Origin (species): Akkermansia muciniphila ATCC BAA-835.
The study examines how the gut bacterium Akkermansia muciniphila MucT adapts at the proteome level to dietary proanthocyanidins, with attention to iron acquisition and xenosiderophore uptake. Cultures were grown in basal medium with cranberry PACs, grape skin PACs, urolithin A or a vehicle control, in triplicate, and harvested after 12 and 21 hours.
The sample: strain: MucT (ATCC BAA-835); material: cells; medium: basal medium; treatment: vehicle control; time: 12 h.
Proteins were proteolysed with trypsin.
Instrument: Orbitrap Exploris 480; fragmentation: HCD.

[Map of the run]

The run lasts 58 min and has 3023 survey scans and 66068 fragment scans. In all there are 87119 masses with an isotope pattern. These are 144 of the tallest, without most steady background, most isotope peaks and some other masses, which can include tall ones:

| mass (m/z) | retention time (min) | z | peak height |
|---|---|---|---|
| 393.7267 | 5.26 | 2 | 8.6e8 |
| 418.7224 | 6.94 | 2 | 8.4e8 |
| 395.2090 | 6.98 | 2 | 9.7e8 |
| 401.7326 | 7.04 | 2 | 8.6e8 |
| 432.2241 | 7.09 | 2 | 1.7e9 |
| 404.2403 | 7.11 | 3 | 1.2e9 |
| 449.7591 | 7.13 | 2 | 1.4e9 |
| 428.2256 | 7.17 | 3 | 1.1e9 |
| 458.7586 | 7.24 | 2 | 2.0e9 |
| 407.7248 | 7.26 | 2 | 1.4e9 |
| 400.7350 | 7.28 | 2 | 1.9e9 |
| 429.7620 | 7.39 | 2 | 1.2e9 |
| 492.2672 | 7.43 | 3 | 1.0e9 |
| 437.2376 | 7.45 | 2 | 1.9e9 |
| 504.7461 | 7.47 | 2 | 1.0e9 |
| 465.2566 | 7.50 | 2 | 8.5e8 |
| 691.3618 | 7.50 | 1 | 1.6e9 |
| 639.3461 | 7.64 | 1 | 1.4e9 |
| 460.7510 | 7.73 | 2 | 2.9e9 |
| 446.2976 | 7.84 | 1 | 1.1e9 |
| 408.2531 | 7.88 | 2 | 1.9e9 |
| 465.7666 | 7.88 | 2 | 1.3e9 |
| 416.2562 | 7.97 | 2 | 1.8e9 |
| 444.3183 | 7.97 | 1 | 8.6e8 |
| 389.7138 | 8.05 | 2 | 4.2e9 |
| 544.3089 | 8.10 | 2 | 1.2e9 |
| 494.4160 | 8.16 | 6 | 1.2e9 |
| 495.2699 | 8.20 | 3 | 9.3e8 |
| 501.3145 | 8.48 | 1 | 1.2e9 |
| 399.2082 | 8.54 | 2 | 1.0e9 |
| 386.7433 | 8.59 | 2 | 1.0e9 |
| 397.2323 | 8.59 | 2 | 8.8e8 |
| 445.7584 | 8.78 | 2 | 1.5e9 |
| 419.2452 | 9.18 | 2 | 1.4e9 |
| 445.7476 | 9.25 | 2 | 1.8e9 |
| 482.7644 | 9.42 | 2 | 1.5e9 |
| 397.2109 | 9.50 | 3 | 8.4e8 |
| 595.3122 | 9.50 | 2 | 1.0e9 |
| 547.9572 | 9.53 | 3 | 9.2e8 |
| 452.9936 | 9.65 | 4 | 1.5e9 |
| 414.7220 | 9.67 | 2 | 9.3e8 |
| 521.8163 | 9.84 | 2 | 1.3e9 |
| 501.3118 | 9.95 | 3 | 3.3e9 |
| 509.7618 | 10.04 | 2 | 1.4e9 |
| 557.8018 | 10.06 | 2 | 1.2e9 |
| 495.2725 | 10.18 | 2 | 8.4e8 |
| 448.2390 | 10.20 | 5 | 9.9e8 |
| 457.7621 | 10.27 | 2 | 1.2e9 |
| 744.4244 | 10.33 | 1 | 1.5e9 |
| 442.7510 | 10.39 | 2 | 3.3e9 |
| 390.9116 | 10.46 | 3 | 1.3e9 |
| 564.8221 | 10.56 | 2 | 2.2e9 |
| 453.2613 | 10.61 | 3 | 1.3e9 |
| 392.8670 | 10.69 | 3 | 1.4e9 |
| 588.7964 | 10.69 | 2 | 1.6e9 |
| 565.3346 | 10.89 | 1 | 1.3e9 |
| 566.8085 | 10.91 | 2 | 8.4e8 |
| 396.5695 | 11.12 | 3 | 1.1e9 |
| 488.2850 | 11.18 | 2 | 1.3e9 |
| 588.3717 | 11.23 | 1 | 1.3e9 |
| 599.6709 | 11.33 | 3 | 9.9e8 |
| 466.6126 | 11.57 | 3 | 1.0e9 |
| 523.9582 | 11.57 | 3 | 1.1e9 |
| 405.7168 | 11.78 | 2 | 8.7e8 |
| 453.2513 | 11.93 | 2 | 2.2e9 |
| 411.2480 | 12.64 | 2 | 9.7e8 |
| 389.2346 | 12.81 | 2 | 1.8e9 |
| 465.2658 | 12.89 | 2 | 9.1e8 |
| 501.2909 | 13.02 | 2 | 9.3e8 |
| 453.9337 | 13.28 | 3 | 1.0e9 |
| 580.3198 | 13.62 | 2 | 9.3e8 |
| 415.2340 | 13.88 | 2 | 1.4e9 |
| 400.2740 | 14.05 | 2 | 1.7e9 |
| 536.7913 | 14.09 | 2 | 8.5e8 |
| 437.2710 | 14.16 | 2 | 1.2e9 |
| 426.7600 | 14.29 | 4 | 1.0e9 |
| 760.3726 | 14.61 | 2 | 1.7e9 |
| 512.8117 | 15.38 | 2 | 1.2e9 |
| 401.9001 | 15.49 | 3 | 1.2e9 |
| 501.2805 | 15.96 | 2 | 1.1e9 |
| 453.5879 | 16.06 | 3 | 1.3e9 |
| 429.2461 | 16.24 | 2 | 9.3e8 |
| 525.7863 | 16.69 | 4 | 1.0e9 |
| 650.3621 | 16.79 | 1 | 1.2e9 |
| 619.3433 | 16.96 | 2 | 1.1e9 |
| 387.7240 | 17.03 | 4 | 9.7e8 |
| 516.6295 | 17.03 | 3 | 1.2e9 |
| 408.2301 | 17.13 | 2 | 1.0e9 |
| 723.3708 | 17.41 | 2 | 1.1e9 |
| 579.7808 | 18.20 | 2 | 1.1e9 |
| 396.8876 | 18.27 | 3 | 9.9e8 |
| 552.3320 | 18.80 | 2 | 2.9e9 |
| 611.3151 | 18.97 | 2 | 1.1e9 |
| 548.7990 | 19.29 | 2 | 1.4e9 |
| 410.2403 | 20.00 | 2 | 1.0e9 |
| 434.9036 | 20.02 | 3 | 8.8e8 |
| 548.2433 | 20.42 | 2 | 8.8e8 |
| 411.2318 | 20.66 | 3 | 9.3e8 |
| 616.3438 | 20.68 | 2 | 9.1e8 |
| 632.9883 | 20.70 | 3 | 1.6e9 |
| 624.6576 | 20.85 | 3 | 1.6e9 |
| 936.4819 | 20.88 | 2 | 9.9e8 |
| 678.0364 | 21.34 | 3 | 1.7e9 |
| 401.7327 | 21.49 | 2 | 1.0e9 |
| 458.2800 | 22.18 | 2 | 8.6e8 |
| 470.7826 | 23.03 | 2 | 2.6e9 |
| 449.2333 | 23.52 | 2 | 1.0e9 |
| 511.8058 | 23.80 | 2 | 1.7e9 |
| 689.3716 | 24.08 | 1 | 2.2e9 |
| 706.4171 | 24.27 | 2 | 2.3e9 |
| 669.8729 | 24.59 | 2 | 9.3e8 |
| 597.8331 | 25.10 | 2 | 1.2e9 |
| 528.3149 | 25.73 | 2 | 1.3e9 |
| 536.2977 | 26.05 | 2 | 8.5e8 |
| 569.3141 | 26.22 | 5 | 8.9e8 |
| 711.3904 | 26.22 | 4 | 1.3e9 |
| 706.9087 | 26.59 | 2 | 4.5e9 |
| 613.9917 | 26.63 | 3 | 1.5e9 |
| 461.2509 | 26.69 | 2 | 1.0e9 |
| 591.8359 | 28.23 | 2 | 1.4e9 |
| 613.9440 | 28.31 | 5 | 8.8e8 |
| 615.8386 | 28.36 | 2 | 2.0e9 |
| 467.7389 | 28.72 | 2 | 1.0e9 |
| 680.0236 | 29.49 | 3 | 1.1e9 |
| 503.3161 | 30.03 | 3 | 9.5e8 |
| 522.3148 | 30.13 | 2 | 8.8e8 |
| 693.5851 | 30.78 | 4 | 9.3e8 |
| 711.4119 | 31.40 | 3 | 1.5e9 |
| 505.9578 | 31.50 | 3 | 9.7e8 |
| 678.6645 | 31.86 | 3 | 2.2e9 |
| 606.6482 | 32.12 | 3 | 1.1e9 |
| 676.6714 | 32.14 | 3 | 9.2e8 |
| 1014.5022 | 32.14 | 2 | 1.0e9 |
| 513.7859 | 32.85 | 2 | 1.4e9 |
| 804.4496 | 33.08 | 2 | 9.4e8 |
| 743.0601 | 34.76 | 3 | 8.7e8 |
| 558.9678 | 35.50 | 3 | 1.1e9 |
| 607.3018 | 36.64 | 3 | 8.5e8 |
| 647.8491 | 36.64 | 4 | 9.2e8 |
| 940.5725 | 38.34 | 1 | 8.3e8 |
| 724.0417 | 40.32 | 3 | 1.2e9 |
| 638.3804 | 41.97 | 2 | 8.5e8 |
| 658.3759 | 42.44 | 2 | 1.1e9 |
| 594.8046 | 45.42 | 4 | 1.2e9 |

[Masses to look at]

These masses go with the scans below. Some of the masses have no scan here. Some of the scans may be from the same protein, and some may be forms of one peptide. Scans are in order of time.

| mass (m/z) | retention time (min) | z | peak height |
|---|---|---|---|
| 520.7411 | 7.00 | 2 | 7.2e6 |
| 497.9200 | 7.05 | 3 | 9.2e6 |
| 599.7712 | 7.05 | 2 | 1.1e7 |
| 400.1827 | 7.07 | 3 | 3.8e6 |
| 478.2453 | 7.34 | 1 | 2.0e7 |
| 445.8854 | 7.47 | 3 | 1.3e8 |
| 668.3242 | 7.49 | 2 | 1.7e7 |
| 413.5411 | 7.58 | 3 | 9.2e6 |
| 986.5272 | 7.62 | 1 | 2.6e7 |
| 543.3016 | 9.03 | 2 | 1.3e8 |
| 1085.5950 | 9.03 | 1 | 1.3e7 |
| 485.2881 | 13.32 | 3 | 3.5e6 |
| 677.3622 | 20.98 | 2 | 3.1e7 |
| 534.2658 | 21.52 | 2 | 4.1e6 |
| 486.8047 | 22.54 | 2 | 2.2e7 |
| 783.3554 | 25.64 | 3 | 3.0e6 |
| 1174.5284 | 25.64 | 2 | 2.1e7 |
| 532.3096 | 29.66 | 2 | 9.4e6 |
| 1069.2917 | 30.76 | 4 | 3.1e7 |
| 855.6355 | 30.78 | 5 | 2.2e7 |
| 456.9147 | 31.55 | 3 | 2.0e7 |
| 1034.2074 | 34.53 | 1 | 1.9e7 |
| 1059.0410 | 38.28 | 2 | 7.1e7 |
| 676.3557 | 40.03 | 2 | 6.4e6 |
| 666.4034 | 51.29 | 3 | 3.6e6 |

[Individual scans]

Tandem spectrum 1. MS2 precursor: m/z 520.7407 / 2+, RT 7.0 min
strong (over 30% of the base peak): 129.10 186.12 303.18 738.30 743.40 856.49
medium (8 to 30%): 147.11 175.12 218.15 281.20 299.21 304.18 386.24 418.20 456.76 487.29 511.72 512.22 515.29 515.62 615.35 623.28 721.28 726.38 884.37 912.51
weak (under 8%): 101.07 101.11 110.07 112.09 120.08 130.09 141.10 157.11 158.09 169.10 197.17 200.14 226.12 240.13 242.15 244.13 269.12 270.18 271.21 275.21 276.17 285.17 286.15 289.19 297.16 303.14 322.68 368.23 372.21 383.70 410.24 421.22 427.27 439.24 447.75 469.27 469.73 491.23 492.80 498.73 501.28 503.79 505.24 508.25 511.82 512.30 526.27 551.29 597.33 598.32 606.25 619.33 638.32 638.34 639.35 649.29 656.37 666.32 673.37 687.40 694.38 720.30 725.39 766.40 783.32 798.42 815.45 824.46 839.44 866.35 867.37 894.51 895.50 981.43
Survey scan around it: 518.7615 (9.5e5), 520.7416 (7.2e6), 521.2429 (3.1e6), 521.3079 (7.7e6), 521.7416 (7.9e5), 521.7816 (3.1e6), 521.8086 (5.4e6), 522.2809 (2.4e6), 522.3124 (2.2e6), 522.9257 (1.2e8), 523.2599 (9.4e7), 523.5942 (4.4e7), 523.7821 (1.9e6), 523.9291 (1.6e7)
Peak identities:
303.18	y(2)+
738.30	b(6)+
623.28	b(5)+
175.12	y(1)+
721.28	b(6)-NH3+
418.20	y(3)+
884.37	y(7)+
286.15	y(2)-NH3+
157.11	y(1)-H2O+
783.32	y(6)+
606.25	b(5)-NH3+
491.23	b(4)-NH3+
112.09	immonium R-NH3
508.25	b(4)+
158.09	y(1)-NH3+
285.17	y(2)-H2O+
720.30	b(6)-H2O+
421.22	b(3)+
101.07	immonium Q
Putative peptide: RTYSDDQR
Reliability: almost certain, 99%
Looks chimeric with: GKIQQTPAAK (2+), giving y(1)+ 147.11, b(2)+ 186.12, y(2)+ 218.15, y(3)+ 289.19, b(3)+ 299.21, y(4)+ 386.24, b(4)+ 427.27, y(5)+ 487.29, y(6)+ 615.35, b(6)+ 656.37, y(7)+ 743.40, b(8)+ 824.46, y(8)+ 856.49, b(9)+ 895.50

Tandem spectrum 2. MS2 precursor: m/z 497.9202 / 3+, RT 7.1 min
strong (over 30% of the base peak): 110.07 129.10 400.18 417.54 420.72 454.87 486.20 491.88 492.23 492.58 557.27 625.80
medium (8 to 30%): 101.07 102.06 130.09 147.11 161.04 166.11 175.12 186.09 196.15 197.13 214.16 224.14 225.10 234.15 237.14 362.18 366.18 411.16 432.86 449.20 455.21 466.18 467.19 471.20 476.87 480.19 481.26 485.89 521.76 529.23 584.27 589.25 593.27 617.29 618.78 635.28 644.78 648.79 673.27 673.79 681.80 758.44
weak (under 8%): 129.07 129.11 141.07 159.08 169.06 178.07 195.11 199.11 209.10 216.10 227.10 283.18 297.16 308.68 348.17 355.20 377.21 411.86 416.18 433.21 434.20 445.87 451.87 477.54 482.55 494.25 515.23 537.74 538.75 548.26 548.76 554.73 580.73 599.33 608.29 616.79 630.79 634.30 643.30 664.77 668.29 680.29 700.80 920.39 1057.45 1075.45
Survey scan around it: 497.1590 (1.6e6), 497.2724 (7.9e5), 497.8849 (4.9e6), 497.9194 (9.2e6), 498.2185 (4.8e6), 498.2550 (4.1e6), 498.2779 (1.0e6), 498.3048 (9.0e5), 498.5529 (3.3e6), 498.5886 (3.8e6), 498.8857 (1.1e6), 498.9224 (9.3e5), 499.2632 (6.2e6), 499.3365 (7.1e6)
Peak identities:
625.80	y(11)++
557.27	y(10)++
420.72	y(7)++
417.54	y(11)+++
110.07	immonium H
521.76	y(9)++
175.12	y(1)+
101.07	a(1)+
214.16	a(2)+
617.29	y(11)-NH3++
166.11	y(2)++
362.18	b(3)-NH3+
224.14	b(2)-H2O+
102.06	immonium E
411.16	internal HASD
635.28	b(6)-NH3+
548.76	y(10)-NH3++
599.33	y(5)-NH3+
129.11	immonium R
548.26	y(10)-H2O++
634.30	b(6)-H2O+
308.68	y(5)++
616.79	y(11)-H2O++
Putative peptide: QLHASDSHGVERR
Reliability: almost certain, 99%

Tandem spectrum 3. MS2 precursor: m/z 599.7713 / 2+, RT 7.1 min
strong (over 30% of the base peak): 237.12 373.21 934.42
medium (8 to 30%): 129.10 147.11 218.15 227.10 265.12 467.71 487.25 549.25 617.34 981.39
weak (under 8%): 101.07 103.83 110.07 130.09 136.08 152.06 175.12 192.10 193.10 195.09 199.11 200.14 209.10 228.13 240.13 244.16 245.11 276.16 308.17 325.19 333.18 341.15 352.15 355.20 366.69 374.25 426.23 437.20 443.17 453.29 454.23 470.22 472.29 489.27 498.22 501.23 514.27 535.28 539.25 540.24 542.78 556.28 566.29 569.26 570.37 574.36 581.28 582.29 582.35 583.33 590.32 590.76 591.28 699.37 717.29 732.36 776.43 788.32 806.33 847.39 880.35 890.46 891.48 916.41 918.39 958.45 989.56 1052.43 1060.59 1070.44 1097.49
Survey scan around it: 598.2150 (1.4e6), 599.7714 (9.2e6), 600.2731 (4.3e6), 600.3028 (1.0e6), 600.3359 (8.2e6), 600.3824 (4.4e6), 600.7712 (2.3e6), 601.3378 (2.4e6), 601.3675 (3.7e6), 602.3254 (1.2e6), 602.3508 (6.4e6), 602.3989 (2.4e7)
Peak identities:
237.12	a(2)+
934.42	y(8)+
981.39	b(8)+
218.15	y(2)+
617.34	y(5)+
129.10	y(1)-H2O+
467.71	y(8)++
265.12	b(2)+
549.25	y(9)++
147.11	y(1)+
847.39	y(7)+
732.36	y(6)+
590.76	parent-H2O++
916.41	y(8)-H2O+
136.08	immonium Y
1052.43	b(9)+
130.09	y(1)-NH3+
101.07	immonium Q
200.14	y(2)-H2O+
1097.49	y(9)+
352.15	b(3)+
540.24	y(9)-H2O++
366.69	y(6)++
333.18	y(3)+
Putative peptide: TYSDDQRDAK
Reliability: almost certain, 99%

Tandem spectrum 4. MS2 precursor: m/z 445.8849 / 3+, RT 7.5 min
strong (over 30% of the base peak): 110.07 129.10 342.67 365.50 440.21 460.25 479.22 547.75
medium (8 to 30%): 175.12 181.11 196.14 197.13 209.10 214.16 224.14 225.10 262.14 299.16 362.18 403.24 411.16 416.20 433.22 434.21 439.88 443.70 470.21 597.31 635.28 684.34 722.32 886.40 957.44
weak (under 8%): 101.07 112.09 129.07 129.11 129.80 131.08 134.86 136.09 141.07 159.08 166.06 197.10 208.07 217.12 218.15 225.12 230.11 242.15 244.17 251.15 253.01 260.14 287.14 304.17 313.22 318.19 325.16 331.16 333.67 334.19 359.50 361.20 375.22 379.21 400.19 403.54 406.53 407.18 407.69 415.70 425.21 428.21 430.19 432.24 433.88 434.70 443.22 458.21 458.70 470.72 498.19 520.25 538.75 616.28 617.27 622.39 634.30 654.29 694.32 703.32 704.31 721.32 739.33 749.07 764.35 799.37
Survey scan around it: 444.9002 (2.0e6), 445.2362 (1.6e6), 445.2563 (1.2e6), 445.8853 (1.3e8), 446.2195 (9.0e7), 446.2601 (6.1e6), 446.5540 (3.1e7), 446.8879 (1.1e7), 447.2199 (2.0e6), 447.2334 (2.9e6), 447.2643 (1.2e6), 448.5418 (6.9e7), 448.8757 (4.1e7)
Relative to scan 2, this peptide measures about 156.11 Da lighter. Shared peaks include that scan's y(1)+. Shifted by that mass, divided by the ion's charge: scan 2's y(7)++ to 342.67 (y(6)++ here), y(9)++ to 443.70 (y(8)++ here), y(10)++ to 479.22 (y(9)++ here), y(11)++ to 547.75 (y(10)++ here), y(11)+++ to 365.50 (y(10)+++ here).
Peak identities:
460.25	y(4)+
110.07	immonium H
440.21	parent-NH3+++
547.75	y(10)++
342.67	y(6)++
479.22	y(9)++
365.50	y(10)+++
299.16	y(5)++
439.88	parent-H2O+++
886.40	y(8)+
443.70	y(8)++
362.18	b(3)-NH3+
209.10	internal HA
175.12	y(1)+
214.16	a(2)+
635.28	b(6)-NH3+
224.14	b(2)-H2O+
957.44	y(9)+
411.16	internal HASD
225.10	internal SH
181.11	internal HA-CO
722.32	b(7)-NH3+
403.24	y(3)+
597.31	y(5)+
684.34	y(6)+
470.21	y(9)-H2O++
433.22	b(4)-NH3+
634.30	b(6)-H2O+
538.75	y(10)-H2O++
721.32	b(7)-H2O+
458.70	b(9)-NH3++
799.37	y(7)+
379.21	b(3)+
361.20	b(3)-H2O+
197.10	internal SH-CO
458.21	b(9)-H2O++
251.15	internal LH
434.70	y(8)-H2O++
333.67	y(6)-H2O++
443.22	y(4)-NH3+
400.19	y(7)++
304.17	y(2)+
430.19	b(8)-NH3++
242.15	b(2)+
225.12	b(2)-NH3+
112.09	immonium R-NH3
520.25	b(5)-NH3+
101.07	a(1)+
739.33	b(7)+
159.08	internal AS
129.11	immonium R
432.24	b(4)-H2O+
141.07	internal AS-H2O
131.08	internal AS-CO
260.14	b(5)-H2O++
287.14	y(2)-NH3+
Putative peptide: QLHASDSHGVER
Reliability: almost certain, 99%

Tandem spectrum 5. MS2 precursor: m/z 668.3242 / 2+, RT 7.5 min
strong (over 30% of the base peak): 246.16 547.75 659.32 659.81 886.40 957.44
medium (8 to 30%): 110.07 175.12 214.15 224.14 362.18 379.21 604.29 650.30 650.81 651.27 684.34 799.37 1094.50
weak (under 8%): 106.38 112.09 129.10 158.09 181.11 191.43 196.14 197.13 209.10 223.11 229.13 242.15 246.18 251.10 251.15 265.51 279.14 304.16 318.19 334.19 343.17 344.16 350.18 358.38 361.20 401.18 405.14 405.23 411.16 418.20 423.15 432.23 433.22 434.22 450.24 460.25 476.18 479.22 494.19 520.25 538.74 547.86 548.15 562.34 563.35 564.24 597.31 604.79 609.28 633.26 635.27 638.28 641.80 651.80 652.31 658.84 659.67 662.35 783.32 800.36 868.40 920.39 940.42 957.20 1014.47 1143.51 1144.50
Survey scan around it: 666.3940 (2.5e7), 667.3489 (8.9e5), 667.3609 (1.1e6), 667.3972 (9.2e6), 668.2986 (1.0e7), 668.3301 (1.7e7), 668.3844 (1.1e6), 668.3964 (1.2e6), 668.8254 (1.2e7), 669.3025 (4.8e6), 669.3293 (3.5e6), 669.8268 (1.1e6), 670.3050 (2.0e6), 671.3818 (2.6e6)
The same neutral mass as scan 4, at another charge and at about the same time. The peaks in common include scan 4's y(4)+, y(5)+, y(6)+, y(7)+, y(8)+, y(9)+, y(9)++ and y(10)++.
Peak identities:
659.81	parent-NH3++
547.75	y(10)++
659.32	parent-H2O++
957.44	y(9)+
886.40	y(8)+
1094.50	y(10)+
684.34	y(6)+
110.07	immonium H
175.12	y(1)+
362.18	b(3)-NH3+
379.21	b(3)+
799.37	y(7)+
224.14	b(2)-H2O+
214.15	a(2)+
604.29	y(11)++
209.10	internal HA
460.25	y(4)+
433.22	b(4)-NH3+
361.20	b(3)-H2O+
597.31	y(5)+
635.27	b(6)-NH3+
479.22	y(9)++
432.23	b(4)-H2O+
450.24	b(4)+
304.16	y(2)+
181.11	internal HA-CO
868.40	y(8)-H2O+
411.16	internal HASD
652.31	b(6)+
242.15	b(2)+
1143.51	b(11)-H2O+
158.09	y(1)-NH3+
112.09	immonium R-NH3
251.15	internal LH
520.25	b(5)-NH3+
1144.50	b(11)-NH3+
1014.47	b(10)-H2O+
Putative peptide: QLHASDSHGVER
Reliability: almost certain, 99%

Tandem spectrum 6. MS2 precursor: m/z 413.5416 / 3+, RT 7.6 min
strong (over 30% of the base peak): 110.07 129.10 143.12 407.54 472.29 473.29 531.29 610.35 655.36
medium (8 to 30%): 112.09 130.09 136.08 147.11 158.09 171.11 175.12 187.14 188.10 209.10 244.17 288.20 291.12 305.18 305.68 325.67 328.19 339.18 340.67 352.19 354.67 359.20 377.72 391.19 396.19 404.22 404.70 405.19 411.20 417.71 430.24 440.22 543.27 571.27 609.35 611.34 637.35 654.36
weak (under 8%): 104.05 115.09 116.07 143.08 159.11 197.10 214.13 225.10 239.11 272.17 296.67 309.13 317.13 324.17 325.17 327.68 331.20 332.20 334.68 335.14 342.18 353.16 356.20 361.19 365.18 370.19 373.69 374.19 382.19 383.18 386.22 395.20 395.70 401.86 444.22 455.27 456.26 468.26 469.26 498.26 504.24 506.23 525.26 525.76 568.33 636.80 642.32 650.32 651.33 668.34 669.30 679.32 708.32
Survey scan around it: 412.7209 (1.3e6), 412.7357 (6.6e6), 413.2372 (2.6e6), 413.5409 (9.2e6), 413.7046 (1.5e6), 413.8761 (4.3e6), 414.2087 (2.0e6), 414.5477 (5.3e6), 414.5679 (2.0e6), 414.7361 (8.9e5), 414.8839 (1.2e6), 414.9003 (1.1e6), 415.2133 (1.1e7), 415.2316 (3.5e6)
Peak identities:
110.07	immonium H
407.54	parent-H2O+++
531.29	y(5)+
571.27	b(5)+
430.24	y(4)+
359.20	y(3)+
440.22	b(4)+
175.12	y(1)+
396.19	b(7)-H2O++
405.19	b(7)++
543.27	a(5)+
112.09	immonium R-NH3
354.67	b(6)++
158.09	y(1)-NH3+
325.67	y(6)-H2O++
391.19	y(7)-H2O++
651.33	y(6)-NH3+
504.24	y(9)-H2O++
342.18	y(3)-NH3+
197.10	b(2)-NH3+
668.34	y(6)+
214.13	b(2)+
104.05	immonium M
334.68	y(6)++
708.32	b(6)+
Putative peptide: GRPEMHTAPSR
Reliability: almost certain, 99%

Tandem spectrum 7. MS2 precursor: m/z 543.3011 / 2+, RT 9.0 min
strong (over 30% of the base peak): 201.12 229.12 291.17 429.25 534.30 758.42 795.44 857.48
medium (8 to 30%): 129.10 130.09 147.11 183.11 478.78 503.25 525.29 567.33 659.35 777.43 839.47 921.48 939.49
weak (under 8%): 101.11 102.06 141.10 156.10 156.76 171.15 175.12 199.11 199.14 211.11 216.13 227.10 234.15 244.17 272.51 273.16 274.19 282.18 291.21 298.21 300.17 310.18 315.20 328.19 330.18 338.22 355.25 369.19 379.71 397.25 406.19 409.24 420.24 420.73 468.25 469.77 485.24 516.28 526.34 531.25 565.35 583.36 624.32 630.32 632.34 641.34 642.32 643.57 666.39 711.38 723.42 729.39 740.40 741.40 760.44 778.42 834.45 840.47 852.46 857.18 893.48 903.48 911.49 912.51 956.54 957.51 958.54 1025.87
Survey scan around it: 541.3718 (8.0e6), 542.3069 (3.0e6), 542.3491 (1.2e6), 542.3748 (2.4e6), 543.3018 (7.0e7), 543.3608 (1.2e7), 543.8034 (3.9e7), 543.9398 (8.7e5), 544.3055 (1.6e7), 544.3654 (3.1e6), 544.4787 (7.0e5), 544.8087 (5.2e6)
Peak identities:
534.30	parent-H2O++
857.48	y(8)+
201.12	a(2)+
758.42	y(7)+
229.12	b(2)+
291.17	y(3)+
795.44	b(7)+
429.25	y(8)++
659.35	y(6)+
147.11	y(1)+
478.78	y(9)++
777.43	b(7)-H2O+
939.49	b(9)+
129.10	y(1)-H2O+
921.48	b(9)-H2O+
130.09	y(1)-NH3+
503.25	y(5)+
839.47	y(8)-H2O+
211.11	b(2)-H2O+
328.19	b(3)+
583.36	b(5)+
234.15	y(2)+
740.40	y(7)-H2O+
852.46	b(8)+
485.24	y(5)-H2O+
834.45	b(8)-H2O+
310.18	b(3)-H2O+
741.40	y(7)-NH3+
565.35	b(5)-H2O+
642.32	y(6)-NH3+
641.34	y(6)-H2O+
379.71	y(7)++
468.25	internal VRPD
420.24	y(8)-H2O++
102.06	a(1)+
171.15	internal VV-CO
355.25	internal VVR
409.24	b(4)-H2O+
216.13	y(2)-H2O+
469.77	y(9)-H2O++
199.14	internal VV
101.11	immonium K
369.19	internal RPD
420.73	y(8)-NH3++
298.21	internal VVV
273.16	y(3)-H2O+
406.19	y(4)+
Putative peptide: EVVVRPDGSK
Reliability: almost certain, 99%

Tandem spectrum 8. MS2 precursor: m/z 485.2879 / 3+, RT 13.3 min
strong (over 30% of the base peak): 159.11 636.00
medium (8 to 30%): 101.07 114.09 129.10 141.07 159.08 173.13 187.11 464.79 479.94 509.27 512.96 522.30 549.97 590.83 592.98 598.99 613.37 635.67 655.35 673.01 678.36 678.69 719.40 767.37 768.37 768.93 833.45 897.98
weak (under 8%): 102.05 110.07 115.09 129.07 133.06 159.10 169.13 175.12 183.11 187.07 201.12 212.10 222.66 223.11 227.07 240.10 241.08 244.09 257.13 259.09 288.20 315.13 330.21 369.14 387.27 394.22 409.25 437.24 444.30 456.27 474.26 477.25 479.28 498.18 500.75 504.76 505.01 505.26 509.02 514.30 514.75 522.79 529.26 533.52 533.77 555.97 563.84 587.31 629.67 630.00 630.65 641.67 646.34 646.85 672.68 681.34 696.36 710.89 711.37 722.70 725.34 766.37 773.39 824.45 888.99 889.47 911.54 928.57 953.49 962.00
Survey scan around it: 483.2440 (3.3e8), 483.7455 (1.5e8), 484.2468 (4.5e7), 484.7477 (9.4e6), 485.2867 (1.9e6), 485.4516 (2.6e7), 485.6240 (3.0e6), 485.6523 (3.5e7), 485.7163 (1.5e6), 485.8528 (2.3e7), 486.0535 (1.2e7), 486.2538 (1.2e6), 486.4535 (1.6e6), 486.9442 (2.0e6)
Peak identities:
613.37	y(11)++
563.84	y(10)++
175.12	y(1)+
201.12	a(2)+
102.05	a(1)+
479.28	parent-H2O+++
514.30	y(9)++
387.27	y(3)+
288.20	y(2)+
409.25	y(11)+++
330.21	y(6)++
Putative peptide: EVVVRPDGSKVIR
Reliability: highly likely, 90%

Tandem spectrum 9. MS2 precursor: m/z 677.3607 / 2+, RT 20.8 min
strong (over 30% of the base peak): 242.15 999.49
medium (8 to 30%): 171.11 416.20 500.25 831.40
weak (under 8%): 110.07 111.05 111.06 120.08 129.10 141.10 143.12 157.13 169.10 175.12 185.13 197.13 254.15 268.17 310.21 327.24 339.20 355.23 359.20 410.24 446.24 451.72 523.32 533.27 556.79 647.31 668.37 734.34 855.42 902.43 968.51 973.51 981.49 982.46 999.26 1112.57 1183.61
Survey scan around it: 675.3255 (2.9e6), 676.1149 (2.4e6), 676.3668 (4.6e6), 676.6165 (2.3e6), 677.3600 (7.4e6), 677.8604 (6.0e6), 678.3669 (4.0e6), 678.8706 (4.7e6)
Peak identities:
999.49	y(10)+
242.15	b(3)+
831.40	y(8)+
416.20	y(8)++
171.11	b(2)+
500.25	y(10)++
143.12	a(2)+
902.43	y(9)+
327.24	a(4)+
556.79	y(11)++
169.10	internal PA
355.23	b(4)+
141.10	internal PA-CO
982.46	y(10)-NH3+
734.34	y(7)+
157.13	internal IA-CO
1183.61	y(12)+
1112.57	y(11)+
647.31	y(6)+
451.72	y(9)++
175.12	y(1)+
523.32	b(6)+
185.13	internal IA
533.27	y(5)+
446.24	y(4)+
359.20	y(3)+
Putative peptide: GIALPAPSNSSPSR
Reliability: almost certain, 99%

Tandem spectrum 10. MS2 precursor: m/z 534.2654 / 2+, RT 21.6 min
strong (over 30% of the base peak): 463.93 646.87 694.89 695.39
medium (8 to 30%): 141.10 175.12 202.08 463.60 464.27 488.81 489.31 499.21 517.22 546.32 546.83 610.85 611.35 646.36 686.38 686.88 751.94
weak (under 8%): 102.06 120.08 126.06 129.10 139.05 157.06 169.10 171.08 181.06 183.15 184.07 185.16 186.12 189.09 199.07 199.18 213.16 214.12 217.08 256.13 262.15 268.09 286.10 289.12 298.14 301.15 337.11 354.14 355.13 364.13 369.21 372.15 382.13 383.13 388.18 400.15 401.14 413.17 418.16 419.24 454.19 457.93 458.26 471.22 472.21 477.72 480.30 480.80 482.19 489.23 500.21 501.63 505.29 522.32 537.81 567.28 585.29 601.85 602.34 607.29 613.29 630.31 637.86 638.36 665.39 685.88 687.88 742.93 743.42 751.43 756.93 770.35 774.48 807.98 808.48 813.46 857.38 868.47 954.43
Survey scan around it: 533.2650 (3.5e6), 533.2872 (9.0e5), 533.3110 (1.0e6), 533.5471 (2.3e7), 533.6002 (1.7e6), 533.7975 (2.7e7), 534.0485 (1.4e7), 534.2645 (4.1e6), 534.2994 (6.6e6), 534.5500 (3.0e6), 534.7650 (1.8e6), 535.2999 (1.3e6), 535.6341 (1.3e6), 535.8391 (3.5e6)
Peak identities:
175.12	y(1)+
857.38	y(7)+
477.72	y(8)++
262.15	y(2)+
954.43	y(8)+
770.35	y(6)+
183.15	a(2)+
607.29	y(5)+
Putative peptide: IPSYMVDSR
Reliability: highly likely, 90%

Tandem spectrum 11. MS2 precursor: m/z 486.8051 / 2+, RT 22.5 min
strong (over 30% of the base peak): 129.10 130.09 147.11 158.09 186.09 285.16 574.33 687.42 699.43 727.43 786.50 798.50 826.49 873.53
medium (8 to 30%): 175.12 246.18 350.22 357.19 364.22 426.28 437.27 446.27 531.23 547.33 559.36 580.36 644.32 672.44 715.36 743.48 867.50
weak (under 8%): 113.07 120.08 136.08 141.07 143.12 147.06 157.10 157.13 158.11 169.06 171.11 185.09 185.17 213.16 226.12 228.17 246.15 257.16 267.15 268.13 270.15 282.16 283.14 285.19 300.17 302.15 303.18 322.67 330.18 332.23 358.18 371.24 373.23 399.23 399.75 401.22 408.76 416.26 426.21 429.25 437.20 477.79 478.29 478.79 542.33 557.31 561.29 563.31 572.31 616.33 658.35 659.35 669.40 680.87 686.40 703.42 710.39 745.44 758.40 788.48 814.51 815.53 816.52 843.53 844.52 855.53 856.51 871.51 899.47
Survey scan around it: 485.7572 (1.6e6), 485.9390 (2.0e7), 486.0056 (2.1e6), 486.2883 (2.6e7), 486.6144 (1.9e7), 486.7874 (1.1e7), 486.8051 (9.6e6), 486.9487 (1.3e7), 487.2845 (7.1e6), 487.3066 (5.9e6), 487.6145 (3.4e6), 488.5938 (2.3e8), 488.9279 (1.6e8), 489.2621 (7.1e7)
Peak identities:
727.43	b(7)+
798.50	a(8)+
826.49	b(8)+
147.11	y(1)+
130.09	y(1)-NH3+
129.10	a(2)+
873.53	y(8)+
699.43	a(7)+
426.28	b(4)+
364.22	b(7)++
246.18	y(2)+
437.27	y(8)++
547.33	y(5)+
580.36	b(6)+
120.08	immonium F
816.52	y(7)+
478.29	parent-NH3++
856.51	y(8)-NH3+
703.42	y(6)+
157.10	b(2)+
686.40	y(6)-NH3+
710.39	b(7)-NH3+
302.15	internal PGF
408.76	y(7)++
228.17	y(2)-H2O+
477.79	parent-H2O++
Putative peptide: VGLRPGFVK
Reliability: almost certain, 99%

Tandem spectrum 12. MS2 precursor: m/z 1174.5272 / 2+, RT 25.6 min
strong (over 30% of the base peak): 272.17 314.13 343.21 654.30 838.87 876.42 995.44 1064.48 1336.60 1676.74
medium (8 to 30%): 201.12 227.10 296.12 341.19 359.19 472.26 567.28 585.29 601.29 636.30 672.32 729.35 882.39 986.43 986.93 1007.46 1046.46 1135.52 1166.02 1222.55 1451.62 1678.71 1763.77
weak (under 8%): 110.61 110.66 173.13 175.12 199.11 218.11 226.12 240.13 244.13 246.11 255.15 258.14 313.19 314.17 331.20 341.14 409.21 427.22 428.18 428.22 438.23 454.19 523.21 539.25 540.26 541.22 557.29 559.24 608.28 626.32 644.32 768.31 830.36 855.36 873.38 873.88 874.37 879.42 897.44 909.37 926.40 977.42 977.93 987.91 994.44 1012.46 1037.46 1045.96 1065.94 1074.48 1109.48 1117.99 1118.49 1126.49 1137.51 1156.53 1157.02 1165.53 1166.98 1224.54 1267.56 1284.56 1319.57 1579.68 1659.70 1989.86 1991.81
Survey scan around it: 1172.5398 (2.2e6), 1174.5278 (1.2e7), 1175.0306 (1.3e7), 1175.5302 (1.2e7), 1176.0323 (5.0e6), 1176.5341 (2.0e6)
Peak identities:
995.44	y(18)++
1676.74	y(15)+
1064.48	y(9)+
838.87	y(15)++
272.17	y(2)+
314.13	internal PES
876.42	y(7)+
343.21	y(3)+
1336.60	y(12)+
1135.52	y(10)+
1222.55	y(11)+
729.35	y(6)+
986.93	y(18)-NH3++
601.29	y(5)+
227.10	internal PE
882.39	y(16)++
1451.62	y(13)+
359.19	b(4)+
1763.77	y(16)+
1166.02	parent-NH3++
1007.46	y(8)+
986.43	y(18)-H2O++
672.32	b(7)+
201.12	b(2)+
567.28	b(6)-H2O+
585.29	b(6)+
296.12	internal PES-H2O
1046.46	y(19)++ isotope
830.36	y(15)-NH3++
1989.86	y(18)+
873.88	y(16)-NH3++
240.13	b(3)-H2O+
1165.53	parent-H2O++
199.11	internal TP
175.12	y(1)+
1579.68	y(14)+
539.25	internal PESPQ
873.38	y(16)-H2O++
1109.48	b(11)-NH3+
246.11	internal SGT
226.12	internal PQ
331.20	a(4)+
341.14	internal PQD
1045.96	y(19)++
1659.70	y(15)-NH3+
1118.49	y(10)-NH3+
258.14	b(3)+
1012.46	b(10)+
644.32	a(7)+
1126.49	b(11)+
173.13	a(2)+
428.18	internal SPQD
255.15	y(2)-NH3+
897.44	b(9)+
1284.56	b(13)+
1117.99	y(21)++
438.23	b(5)-H2O+
994.44	b(10)-H2O+
1319.57	y(12)-NH3+
879.42	b(9)-H2O+
Putative peptide: ISGTPESPQDNSAGMFQEEAPR
Reliability: almost certain, 99%

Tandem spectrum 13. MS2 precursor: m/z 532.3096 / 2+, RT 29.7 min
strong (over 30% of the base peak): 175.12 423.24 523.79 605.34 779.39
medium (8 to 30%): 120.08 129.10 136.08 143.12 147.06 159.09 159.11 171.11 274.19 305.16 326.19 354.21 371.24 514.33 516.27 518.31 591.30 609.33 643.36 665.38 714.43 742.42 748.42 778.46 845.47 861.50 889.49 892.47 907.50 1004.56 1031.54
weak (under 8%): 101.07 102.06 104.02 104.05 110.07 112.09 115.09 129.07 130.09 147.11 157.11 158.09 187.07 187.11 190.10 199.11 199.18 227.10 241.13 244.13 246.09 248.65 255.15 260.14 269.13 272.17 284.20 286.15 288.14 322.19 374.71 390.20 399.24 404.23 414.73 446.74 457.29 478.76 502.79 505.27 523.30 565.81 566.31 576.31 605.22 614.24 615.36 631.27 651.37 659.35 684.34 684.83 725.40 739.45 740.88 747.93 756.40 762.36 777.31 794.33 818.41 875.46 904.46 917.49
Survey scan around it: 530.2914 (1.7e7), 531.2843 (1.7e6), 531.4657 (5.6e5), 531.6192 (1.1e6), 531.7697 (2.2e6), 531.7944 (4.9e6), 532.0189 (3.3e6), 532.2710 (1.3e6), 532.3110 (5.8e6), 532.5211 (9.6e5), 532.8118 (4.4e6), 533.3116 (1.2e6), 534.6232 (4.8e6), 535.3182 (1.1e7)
Peak identities:
523.79	parent-NH3++
175.12	y(1)+
742.42	b(6)+
371.24	a(3)+
889.49	b(7)+
643.36	b(5)+
907.50	y(7)+
120.08	immonium F
665.38	y(5)+
778.46	y(6)+
861.50	a(7)+
305.16	y(2)-NH3+
714.43	a(6)+
112.09	immonium R-NH3
158.09	y(1)-NH3+
157.11	y(1)-H2O+
399.24	b(3)+
523.30	parent-H2O++
286.15	b(2)+
615.36	a(5)+
725.40	b(6)-NH3+
102.06	immonium E
322.19	y(2)+
248.65	b(4)++
404.23	y(3)-NH3+
269.13	b(2)-NH3+
Putative peptide: RELPFVFR
Reliability: almost certain, 99%
Looks chimeric with: AGAWMNYLSVGEPPHGGKPR (4+), giving b(2)+ 129.07, y(2)+ 272.17, y(4)+ 457.29, b(6)+ 631.27, y(6)+ 651.37, y(7)+ 748.42, b(7)+ 794.33, y(8)+ 845.47, y(10)+ 1031.54

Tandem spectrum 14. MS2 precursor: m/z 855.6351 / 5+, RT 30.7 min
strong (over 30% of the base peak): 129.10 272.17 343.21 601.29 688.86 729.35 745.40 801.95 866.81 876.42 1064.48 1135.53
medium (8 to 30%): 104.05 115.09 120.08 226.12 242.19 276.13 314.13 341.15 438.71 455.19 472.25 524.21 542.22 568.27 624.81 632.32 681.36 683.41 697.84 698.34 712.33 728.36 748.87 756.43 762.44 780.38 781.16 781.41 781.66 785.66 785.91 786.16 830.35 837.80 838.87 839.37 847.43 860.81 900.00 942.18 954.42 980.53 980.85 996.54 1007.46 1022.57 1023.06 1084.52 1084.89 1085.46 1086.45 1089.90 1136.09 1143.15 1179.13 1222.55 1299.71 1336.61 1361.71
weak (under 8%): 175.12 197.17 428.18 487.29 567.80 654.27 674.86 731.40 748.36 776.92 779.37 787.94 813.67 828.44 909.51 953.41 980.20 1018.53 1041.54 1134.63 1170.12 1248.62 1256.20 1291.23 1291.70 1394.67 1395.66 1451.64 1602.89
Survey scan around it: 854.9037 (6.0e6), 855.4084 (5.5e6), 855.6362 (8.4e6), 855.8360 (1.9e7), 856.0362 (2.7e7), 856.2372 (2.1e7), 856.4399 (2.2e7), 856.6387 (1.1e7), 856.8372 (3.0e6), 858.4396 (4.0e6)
Against scan 12, the neutral mass is about 1926.10 Da heavier. Shared peaks include that scan's y(5)+, y(6)+, y(7)+, y(8)+, y(9)+, y(10)+, y(11)+ and y(15)++.
Peak identities:
1064.48	y(9)+
876.42	y(7)+
801.95	b(15)++
272.17	y(2)+
729.35	y(6)+
745.40	b(14)++
601.29	y(5)+
1135.53	y(10)+
343.21	y(3)+
688.86	b(13)++
866.81	b(25)+++
341.15	internal PQD
472.25	y(4)+
120.08	immonium F
242.19	b(2)+
632.32	b(12)++
1143.15	b(22)++
1007.46	y(8)+
900.00	b(17)++
104.05	immonium M
839.37	y(15)++ isotope
683.41	b(7)+
1299.71	b(25)++
837.80	b(24)+++
226.12	internal PQ
980.53	b(28)+++ isotope
568.27	y(10)++
455.19	internal PQDN
438.71	y(7)++
838.87	y(15)++
1222.55	y(11)+
762.44	b(22)+++
542.22	internal PQDNS
276.13	internal FQ
314.13	internal PES
712.33	y(6)-NH3+
1089.90	b(32)+++
830.35	y(15)-NH3++
1256.20	b(24)++
654.27	internal PESPQD
175.12	y(1)+
1134.63	b(22)-NH3++
980.20	b(28)+++
567.80	b(11)++
428.18	internal SPQD
1602.89	b(15)+
Putative peptide: KLPSGVTQEGHEIILPVKISGTPESPQDNSAGMFQEEAPR
Reliability: almost certain, 99%

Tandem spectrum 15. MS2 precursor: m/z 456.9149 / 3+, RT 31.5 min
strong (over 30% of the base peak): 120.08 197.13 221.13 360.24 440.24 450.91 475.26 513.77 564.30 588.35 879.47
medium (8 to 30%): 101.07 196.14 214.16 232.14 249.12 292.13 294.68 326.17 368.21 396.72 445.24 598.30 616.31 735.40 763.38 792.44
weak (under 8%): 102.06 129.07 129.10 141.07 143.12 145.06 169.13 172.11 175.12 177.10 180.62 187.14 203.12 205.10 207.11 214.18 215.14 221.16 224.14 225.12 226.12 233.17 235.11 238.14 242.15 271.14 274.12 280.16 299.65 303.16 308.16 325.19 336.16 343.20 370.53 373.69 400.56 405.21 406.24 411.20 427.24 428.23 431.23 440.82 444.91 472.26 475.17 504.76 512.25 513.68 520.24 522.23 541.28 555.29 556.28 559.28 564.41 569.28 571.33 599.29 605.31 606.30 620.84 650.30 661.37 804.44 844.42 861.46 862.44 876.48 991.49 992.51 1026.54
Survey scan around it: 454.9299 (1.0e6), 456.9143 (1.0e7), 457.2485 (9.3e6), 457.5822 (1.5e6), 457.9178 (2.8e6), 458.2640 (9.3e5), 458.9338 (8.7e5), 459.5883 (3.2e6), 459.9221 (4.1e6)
Peak identities:
440.24	y(8)++
120.08	immonium F
475.26	y(4)+
879.47	y(8)+
221.13	internal TF-CO
588.35	y(5)+
450.91	parent-H2O+++
360.24	y(3)+
513.77	y(9)++
197.13	internal LT-H2O
564.30	y(10)++
396.72	y(7)++
616.31	b(6)-H2O+
792.44	y(7)+
214.16	a(2)+
294.68	y(5)++
763.38	b(7)-H2O+
249.12	internal TF
232.14	y(2)+
368.21	y(6)++
292.13	internal FSG
101.07	a(1)+
326.17	b(3)-NH3+
224.14	b(2)-H2O+
207.11	internal FS-CO
431.23	y(8)-H2O++
504.76	y(9)-H2O++
177.10	internal GF-CO
175.12	y(1)+
555.29	y(10)-H2O++
225.12	b(2)-NH3+
1026.54	y(9)+
242.15	b(2)+
235.11	internal FS
325.19	b(3)-H2O+
238.14	y(4)++
274.12	internal FSG-H2O
472.26	b(4)-H2O+
205.10	internal GF
180.62	y(3)++
215.14	internal LT
172.11	y(3)-NH3++
187.14	internal LT-CO
862.44	y(8)-NH3+
620.84	y(11)++
559.28	b(5)-H2O+
145.06	internal SG
991.49	b(9)-H2O+
861.46	y(8)-H2O+
405.21	internal SGFL
Putative peptide: QLTFSGFLDKGR
Reliability: almost certain, 99%

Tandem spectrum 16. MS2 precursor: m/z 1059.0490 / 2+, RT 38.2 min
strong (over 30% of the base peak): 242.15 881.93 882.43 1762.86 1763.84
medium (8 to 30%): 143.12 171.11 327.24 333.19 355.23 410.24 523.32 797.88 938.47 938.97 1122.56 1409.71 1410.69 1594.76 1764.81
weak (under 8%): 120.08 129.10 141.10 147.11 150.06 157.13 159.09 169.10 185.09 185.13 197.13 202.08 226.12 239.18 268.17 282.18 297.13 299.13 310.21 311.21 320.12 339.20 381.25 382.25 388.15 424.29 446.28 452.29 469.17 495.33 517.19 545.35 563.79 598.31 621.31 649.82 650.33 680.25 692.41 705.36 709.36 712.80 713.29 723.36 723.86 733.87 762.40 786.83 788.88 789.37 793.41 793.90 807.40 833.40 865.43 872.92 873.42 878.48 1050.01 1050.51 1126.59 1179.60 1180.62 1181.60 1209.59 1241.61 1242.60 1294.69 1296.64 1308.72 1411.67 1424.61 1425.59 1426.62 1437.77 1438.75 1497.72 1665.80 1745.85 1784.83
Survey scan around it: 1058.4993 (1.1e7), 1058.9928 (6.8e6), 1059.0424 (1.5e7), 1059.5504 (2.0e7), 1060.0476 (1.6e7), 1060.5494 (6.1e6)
Compared with scan 9, this peptide measures about 763.38 Da heavier. The peaks in common include scan 9's b(2)+, b(3)+, b(4)+ and b(6)+. Shifted by that mass: scan 9's y(3)+ to 1122.56 (y(10)+ here), y(4)+ to 1209.59 (y(11)+ here), y(5)+ to 1296.64 (y(12)+ here), y(6)+ to 1410.69 (y(13)+ here), y(7)+ to 1497.72 (y(14)+ here).
Peak identities:
242.15	b(3)+
882.43	y(17)++ isotope
1762.86	y(17)+
881.93	y(17)++
1594.76	y(15)+
171.11	b(2)+
797.88	y(15)++
327.24	a(4)+
355.23	b(4)+
143.12	a(2)+
1122.56	y(10)+
523.32	b(6)+
1410.69	y(13)+
938.47	y(8)+
169.10	internal PA
120.08	immonium F
1209.59	y(11)+
495.33	a(6)+
1296.64	y(12)+
141.10	internal PA-CO
1665.80	y(16)+
789.37	y(15)-NH3++
1050.51	parent-NH3++
320.12	internal DGF
282.18	internal ALP
833.40	y(16)++
452.29	b(5)+
873.42	y(17)-NH3++
297.13	y(2)+
157.13	internal IA-CO
424.29	a(5)+
1497.72	y(14)+
872.92	y(17)-H2O++
1179.60	b(13)+
469.17	y(4)+
150.06	y(1)+
1745.85	y(17)-NH3+
185.13	internal IA
299.13	internal PSN
185.09	internal PS
788.88	y(15)-H2O++
Putative peptide: GIALPAPSNSSPSRITVDGFM
Reliability: highly likely, 90%
Looks chimeric with: SNADEYEKDSVADFVLWK (2+), giving y(1)+ 147.11, b(2)+ 202.08, y(2)+ 333.19, b(4)+ 388.15, y(3)+ 446.28, b(5)+ 517.19, y(4)+ 545.35, b(6)+ 680.25, y(5)+ 692.41, y(7)+ 878.48

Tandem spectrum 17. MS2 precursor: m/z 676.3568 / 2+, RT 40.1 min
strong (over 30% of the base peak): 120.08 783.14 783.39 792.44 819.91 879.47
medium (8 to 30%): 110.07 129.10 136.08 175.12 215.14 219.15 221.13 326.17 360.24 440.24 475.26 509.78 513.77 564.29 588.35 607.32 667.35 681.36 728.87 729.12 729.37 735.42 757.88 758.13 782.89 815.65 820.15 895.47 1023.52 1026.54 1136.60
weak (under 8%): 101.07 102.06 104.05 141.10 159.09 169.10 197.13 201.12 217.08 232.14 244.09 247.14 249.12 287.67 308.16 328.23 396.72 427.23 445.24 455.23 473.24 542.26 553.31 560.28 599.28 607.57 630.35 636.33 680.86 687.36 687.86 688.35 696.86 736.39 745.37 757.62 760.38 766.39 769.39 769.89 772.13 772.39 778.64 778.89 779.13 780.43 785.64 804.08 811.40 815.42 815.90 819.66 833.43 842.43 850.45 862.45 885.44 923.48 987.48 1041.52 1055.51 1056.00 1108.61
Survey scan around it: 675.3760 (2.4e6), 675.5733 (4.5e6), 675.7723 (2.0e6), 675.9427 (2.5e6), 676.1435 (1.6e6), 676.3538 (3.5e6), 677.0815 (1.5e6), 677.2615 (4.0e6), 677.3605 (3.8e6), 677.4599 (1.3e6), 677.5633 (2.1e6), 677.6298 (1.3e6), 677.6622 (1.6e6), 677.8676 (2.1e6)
Against scan 15, this peptide measures about 17.02 Da lighter. Recurring here: scan 15's y(5)+, y(7)+, y(7)++, y(8)+, y(8)++, y(9)+, y(9)++ and y(10)++.
Peak identities:
120.08	immonium F
879.47	y(8)+
792.44	y(7)+
360.24	y(3)+
513.77	y(9)++
1026.54	y(9)+
440.24	y(8)++
588.35	y(5)+
326.17	b(3)+
475.26	y(4)+
175.12	y(1)+
564.29	y(10)++
667.35	parent-H2O++
735.42	y(6)+
455.23	b(4)-H2O+
101.07	immonium Q
473.24	b(4)+
862.45	y(8)-NH3+
232.14	y(2)+
560.28	b(5)+
445.24	a(4)+
308.16	b(3)-H2O+
396.72	y(7)++
197.13	a(2)+
542.26	b(5)-H2O+
599.28	b(6)-H2O+
Putative peptide: (-17.03)-QLTFSGFLDKGR
Reliability: almost certain, 99%

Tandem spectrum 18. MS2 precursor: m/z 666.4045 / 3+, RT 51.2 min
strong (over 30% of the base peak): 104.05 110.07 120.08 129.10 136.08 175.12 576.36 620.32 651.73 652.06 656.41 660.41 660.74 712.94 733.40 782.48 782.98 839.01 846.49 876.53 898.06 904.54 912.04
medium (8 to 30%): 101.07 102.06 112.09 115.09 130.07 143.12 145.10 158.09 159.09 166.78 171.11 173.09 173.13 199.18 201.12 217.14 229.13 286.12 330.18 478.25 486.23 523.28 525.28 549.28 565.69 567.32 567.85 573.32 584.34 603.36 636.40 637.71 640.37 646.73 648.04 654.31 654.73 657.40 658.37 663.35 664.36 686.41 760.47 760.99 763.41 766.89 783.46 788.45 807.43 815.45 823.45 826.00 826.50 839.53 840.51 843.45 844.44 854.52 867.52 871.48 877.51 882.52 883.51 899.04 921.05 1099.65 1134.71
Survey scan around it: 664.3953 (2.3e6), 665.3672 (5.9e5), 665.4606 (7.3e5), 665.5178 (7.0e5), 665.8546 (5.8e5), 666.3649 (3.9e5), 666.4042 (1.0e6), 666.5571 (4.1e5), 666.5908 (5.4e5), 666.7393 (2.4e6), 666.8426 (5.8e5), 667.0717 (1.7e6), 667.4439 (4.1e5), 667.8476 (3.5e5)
Peak identities:
175.12	y(1)+
660.74	parent-NH3+++
576.36	b(10)++
620.32	y(6)+
712.94	y(13)++
656.41	y(12)++
660.41	parent-H2O+++
912.04	b(17)++
846.49	y(8)+
782.98	y(14)-NH3++ isotope
904.54	y(16)-NH3++
839.01	y(15)-NH3++
782.48	y(14)-NH3++
104.05	immonium M
733.40	y(7)+
876.53	b(16)++
826.50	b(15)++ isotope
173.09	b(2)+
760.47	b(14)++
783.46	b(7)+
549.28	y(5)+
826.00	b(15)++
567.85	b(10)-NH3++
286.12	b(3)-H2O+
882.52	b(8)+
867.52	b(16)-H2O++
158.09	y(1)-NH3+
573.32	b(5)+
478.25	y(4)+
229.13	y(2)-NH3+
686.41	b(6)+
145.10	a(2)+
330.18	y(3)-NH3+
112.09	immonium R-NH3
Putative peptide: ATMIRLPVLRLLAAMTAR
Reliability: about even, 50%
Other contenders: ATMLRLPVLRLLAAMTAR - about even, 50%
Leucine and isoleucine cannot be told apart here.

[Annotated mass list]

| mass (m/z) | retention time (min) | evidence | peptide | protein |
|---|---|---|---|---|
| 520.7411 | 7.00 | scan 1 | RTYSDDQR | AsmA-like C-terminal domain-containing protein (B2UM15) |
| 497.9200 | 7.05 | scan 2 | QLHASDSHGVERR | AsmA-like C-terminal domain-containing protein (B2UM15) |
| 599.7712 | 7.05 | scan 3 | TYSDDQRDAK | AsmA-like C-terminal domain-containing protein (B2UM15) |
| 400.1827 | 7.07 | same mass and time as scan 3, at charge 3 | TYSDDQRDAK | AsmA-like C-terminal domain-containing protein (B2UM15) |
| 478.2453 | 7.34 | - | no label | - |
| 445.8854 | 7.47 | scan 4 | QLHASDSHGVER | AsmA-like C-terminal domain-containing protein (B2UM15) |
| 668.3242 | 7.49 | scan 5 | QLHASDSHGVER | AsmA-like C-terminal domain-containing protein (B2UM15) |
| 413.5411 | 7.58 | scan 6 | GRPEMHTAPSR | AsmA-like C-terminal domain-containing protein (B2UM15) |
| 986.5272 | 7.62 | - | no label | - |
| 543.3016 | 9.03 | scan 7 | EVVVRPDGSK | AsmA-like C-terminal domain-containing protein (B2UM15) |
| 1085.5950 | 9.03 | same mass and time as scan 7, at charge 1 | EVVVRPDGSK | AsmA-like C-terminal domain-containing protein (B2UM15) |
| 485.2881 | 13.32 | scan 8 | EVVVRPDGSKVIR | AsmA-like C-terminal domain-containing protein (B2UM15) |
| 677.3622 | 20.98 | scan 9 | GIALPAPSNSSPSR | AsmA-like C-terminal domain-containing protein (B2UM15) |
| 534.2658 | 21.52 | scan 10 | IPSYMVDSR | AsmA-like C-terminal domain-containing protein (B2UM15) |
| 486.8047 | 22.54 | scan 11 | VGLRPGFVK | AsmA-like C-terminal domain-containing protein (B2UM15) |
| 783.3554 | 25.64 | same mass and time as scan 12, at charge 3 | ISGTPESPQDNSAGMFQEEAPR | AsmA-like C-terminal domain-containing protein (B2UM15) |
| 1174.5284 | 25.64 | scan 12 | ISGTPESPQDNSAGMFQEEAPR | AsmA-like C-terminal domain-containing protein (B2UM15) |
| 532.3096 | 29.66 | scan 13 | RELPFVFR | AsmA-like C-terminal domain-containing protein (B2UM15) |
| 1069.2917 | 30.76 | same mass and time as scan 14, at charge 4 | KLPSGVTQEGHEIILPVKISGTPESPQDNSAGMFQEEAPR | AsmA-like C-terminal domain-containing protein (B2UM15) |
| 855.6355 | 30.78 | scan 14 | KLPSGVTQEGHEIILPVKISGTPESPQDNSAGMFQEEAPR | AsmA-like C-terminal domain-containing protein (B2UM15) |
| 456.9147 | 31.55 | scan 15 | QLTFSGFLDKGR | AsmA-like C-terminal domain-containing protein (B2UM15) |
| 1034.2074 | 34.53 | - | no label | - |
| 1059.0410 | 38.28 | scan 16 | GIALPAPSNSSPSRITVDGFM | AsmA-like C-terminal domain-containing protein (B2UM15) |
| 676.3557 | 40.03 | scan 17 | (-17.03)-QLTFSGFLDKGR | AsmA-like C-terminal domain-containing protein (B2UM15) |
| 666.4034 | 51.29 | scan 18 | ATMIRLPVLRLLAAMTAR (I or L uncertain) | AsmA-like C-terminal domain-containing protein (B2UM15) |

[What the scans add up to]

- Scans 1, 2, 3, 4, 5, 6, 7, 8, 9, 10, 11, 12, 13, 14, 15, 16, 17 and 18: 16 peptides of AsmA-like C-terminal domain-containing protein (Amuc_1639, B2UM15). These scans cover residues 3-15, 17-29, 35-45, 162-170, 178-185, 264-275, 366-383, 446-494 and 496-527 of its 527 residues.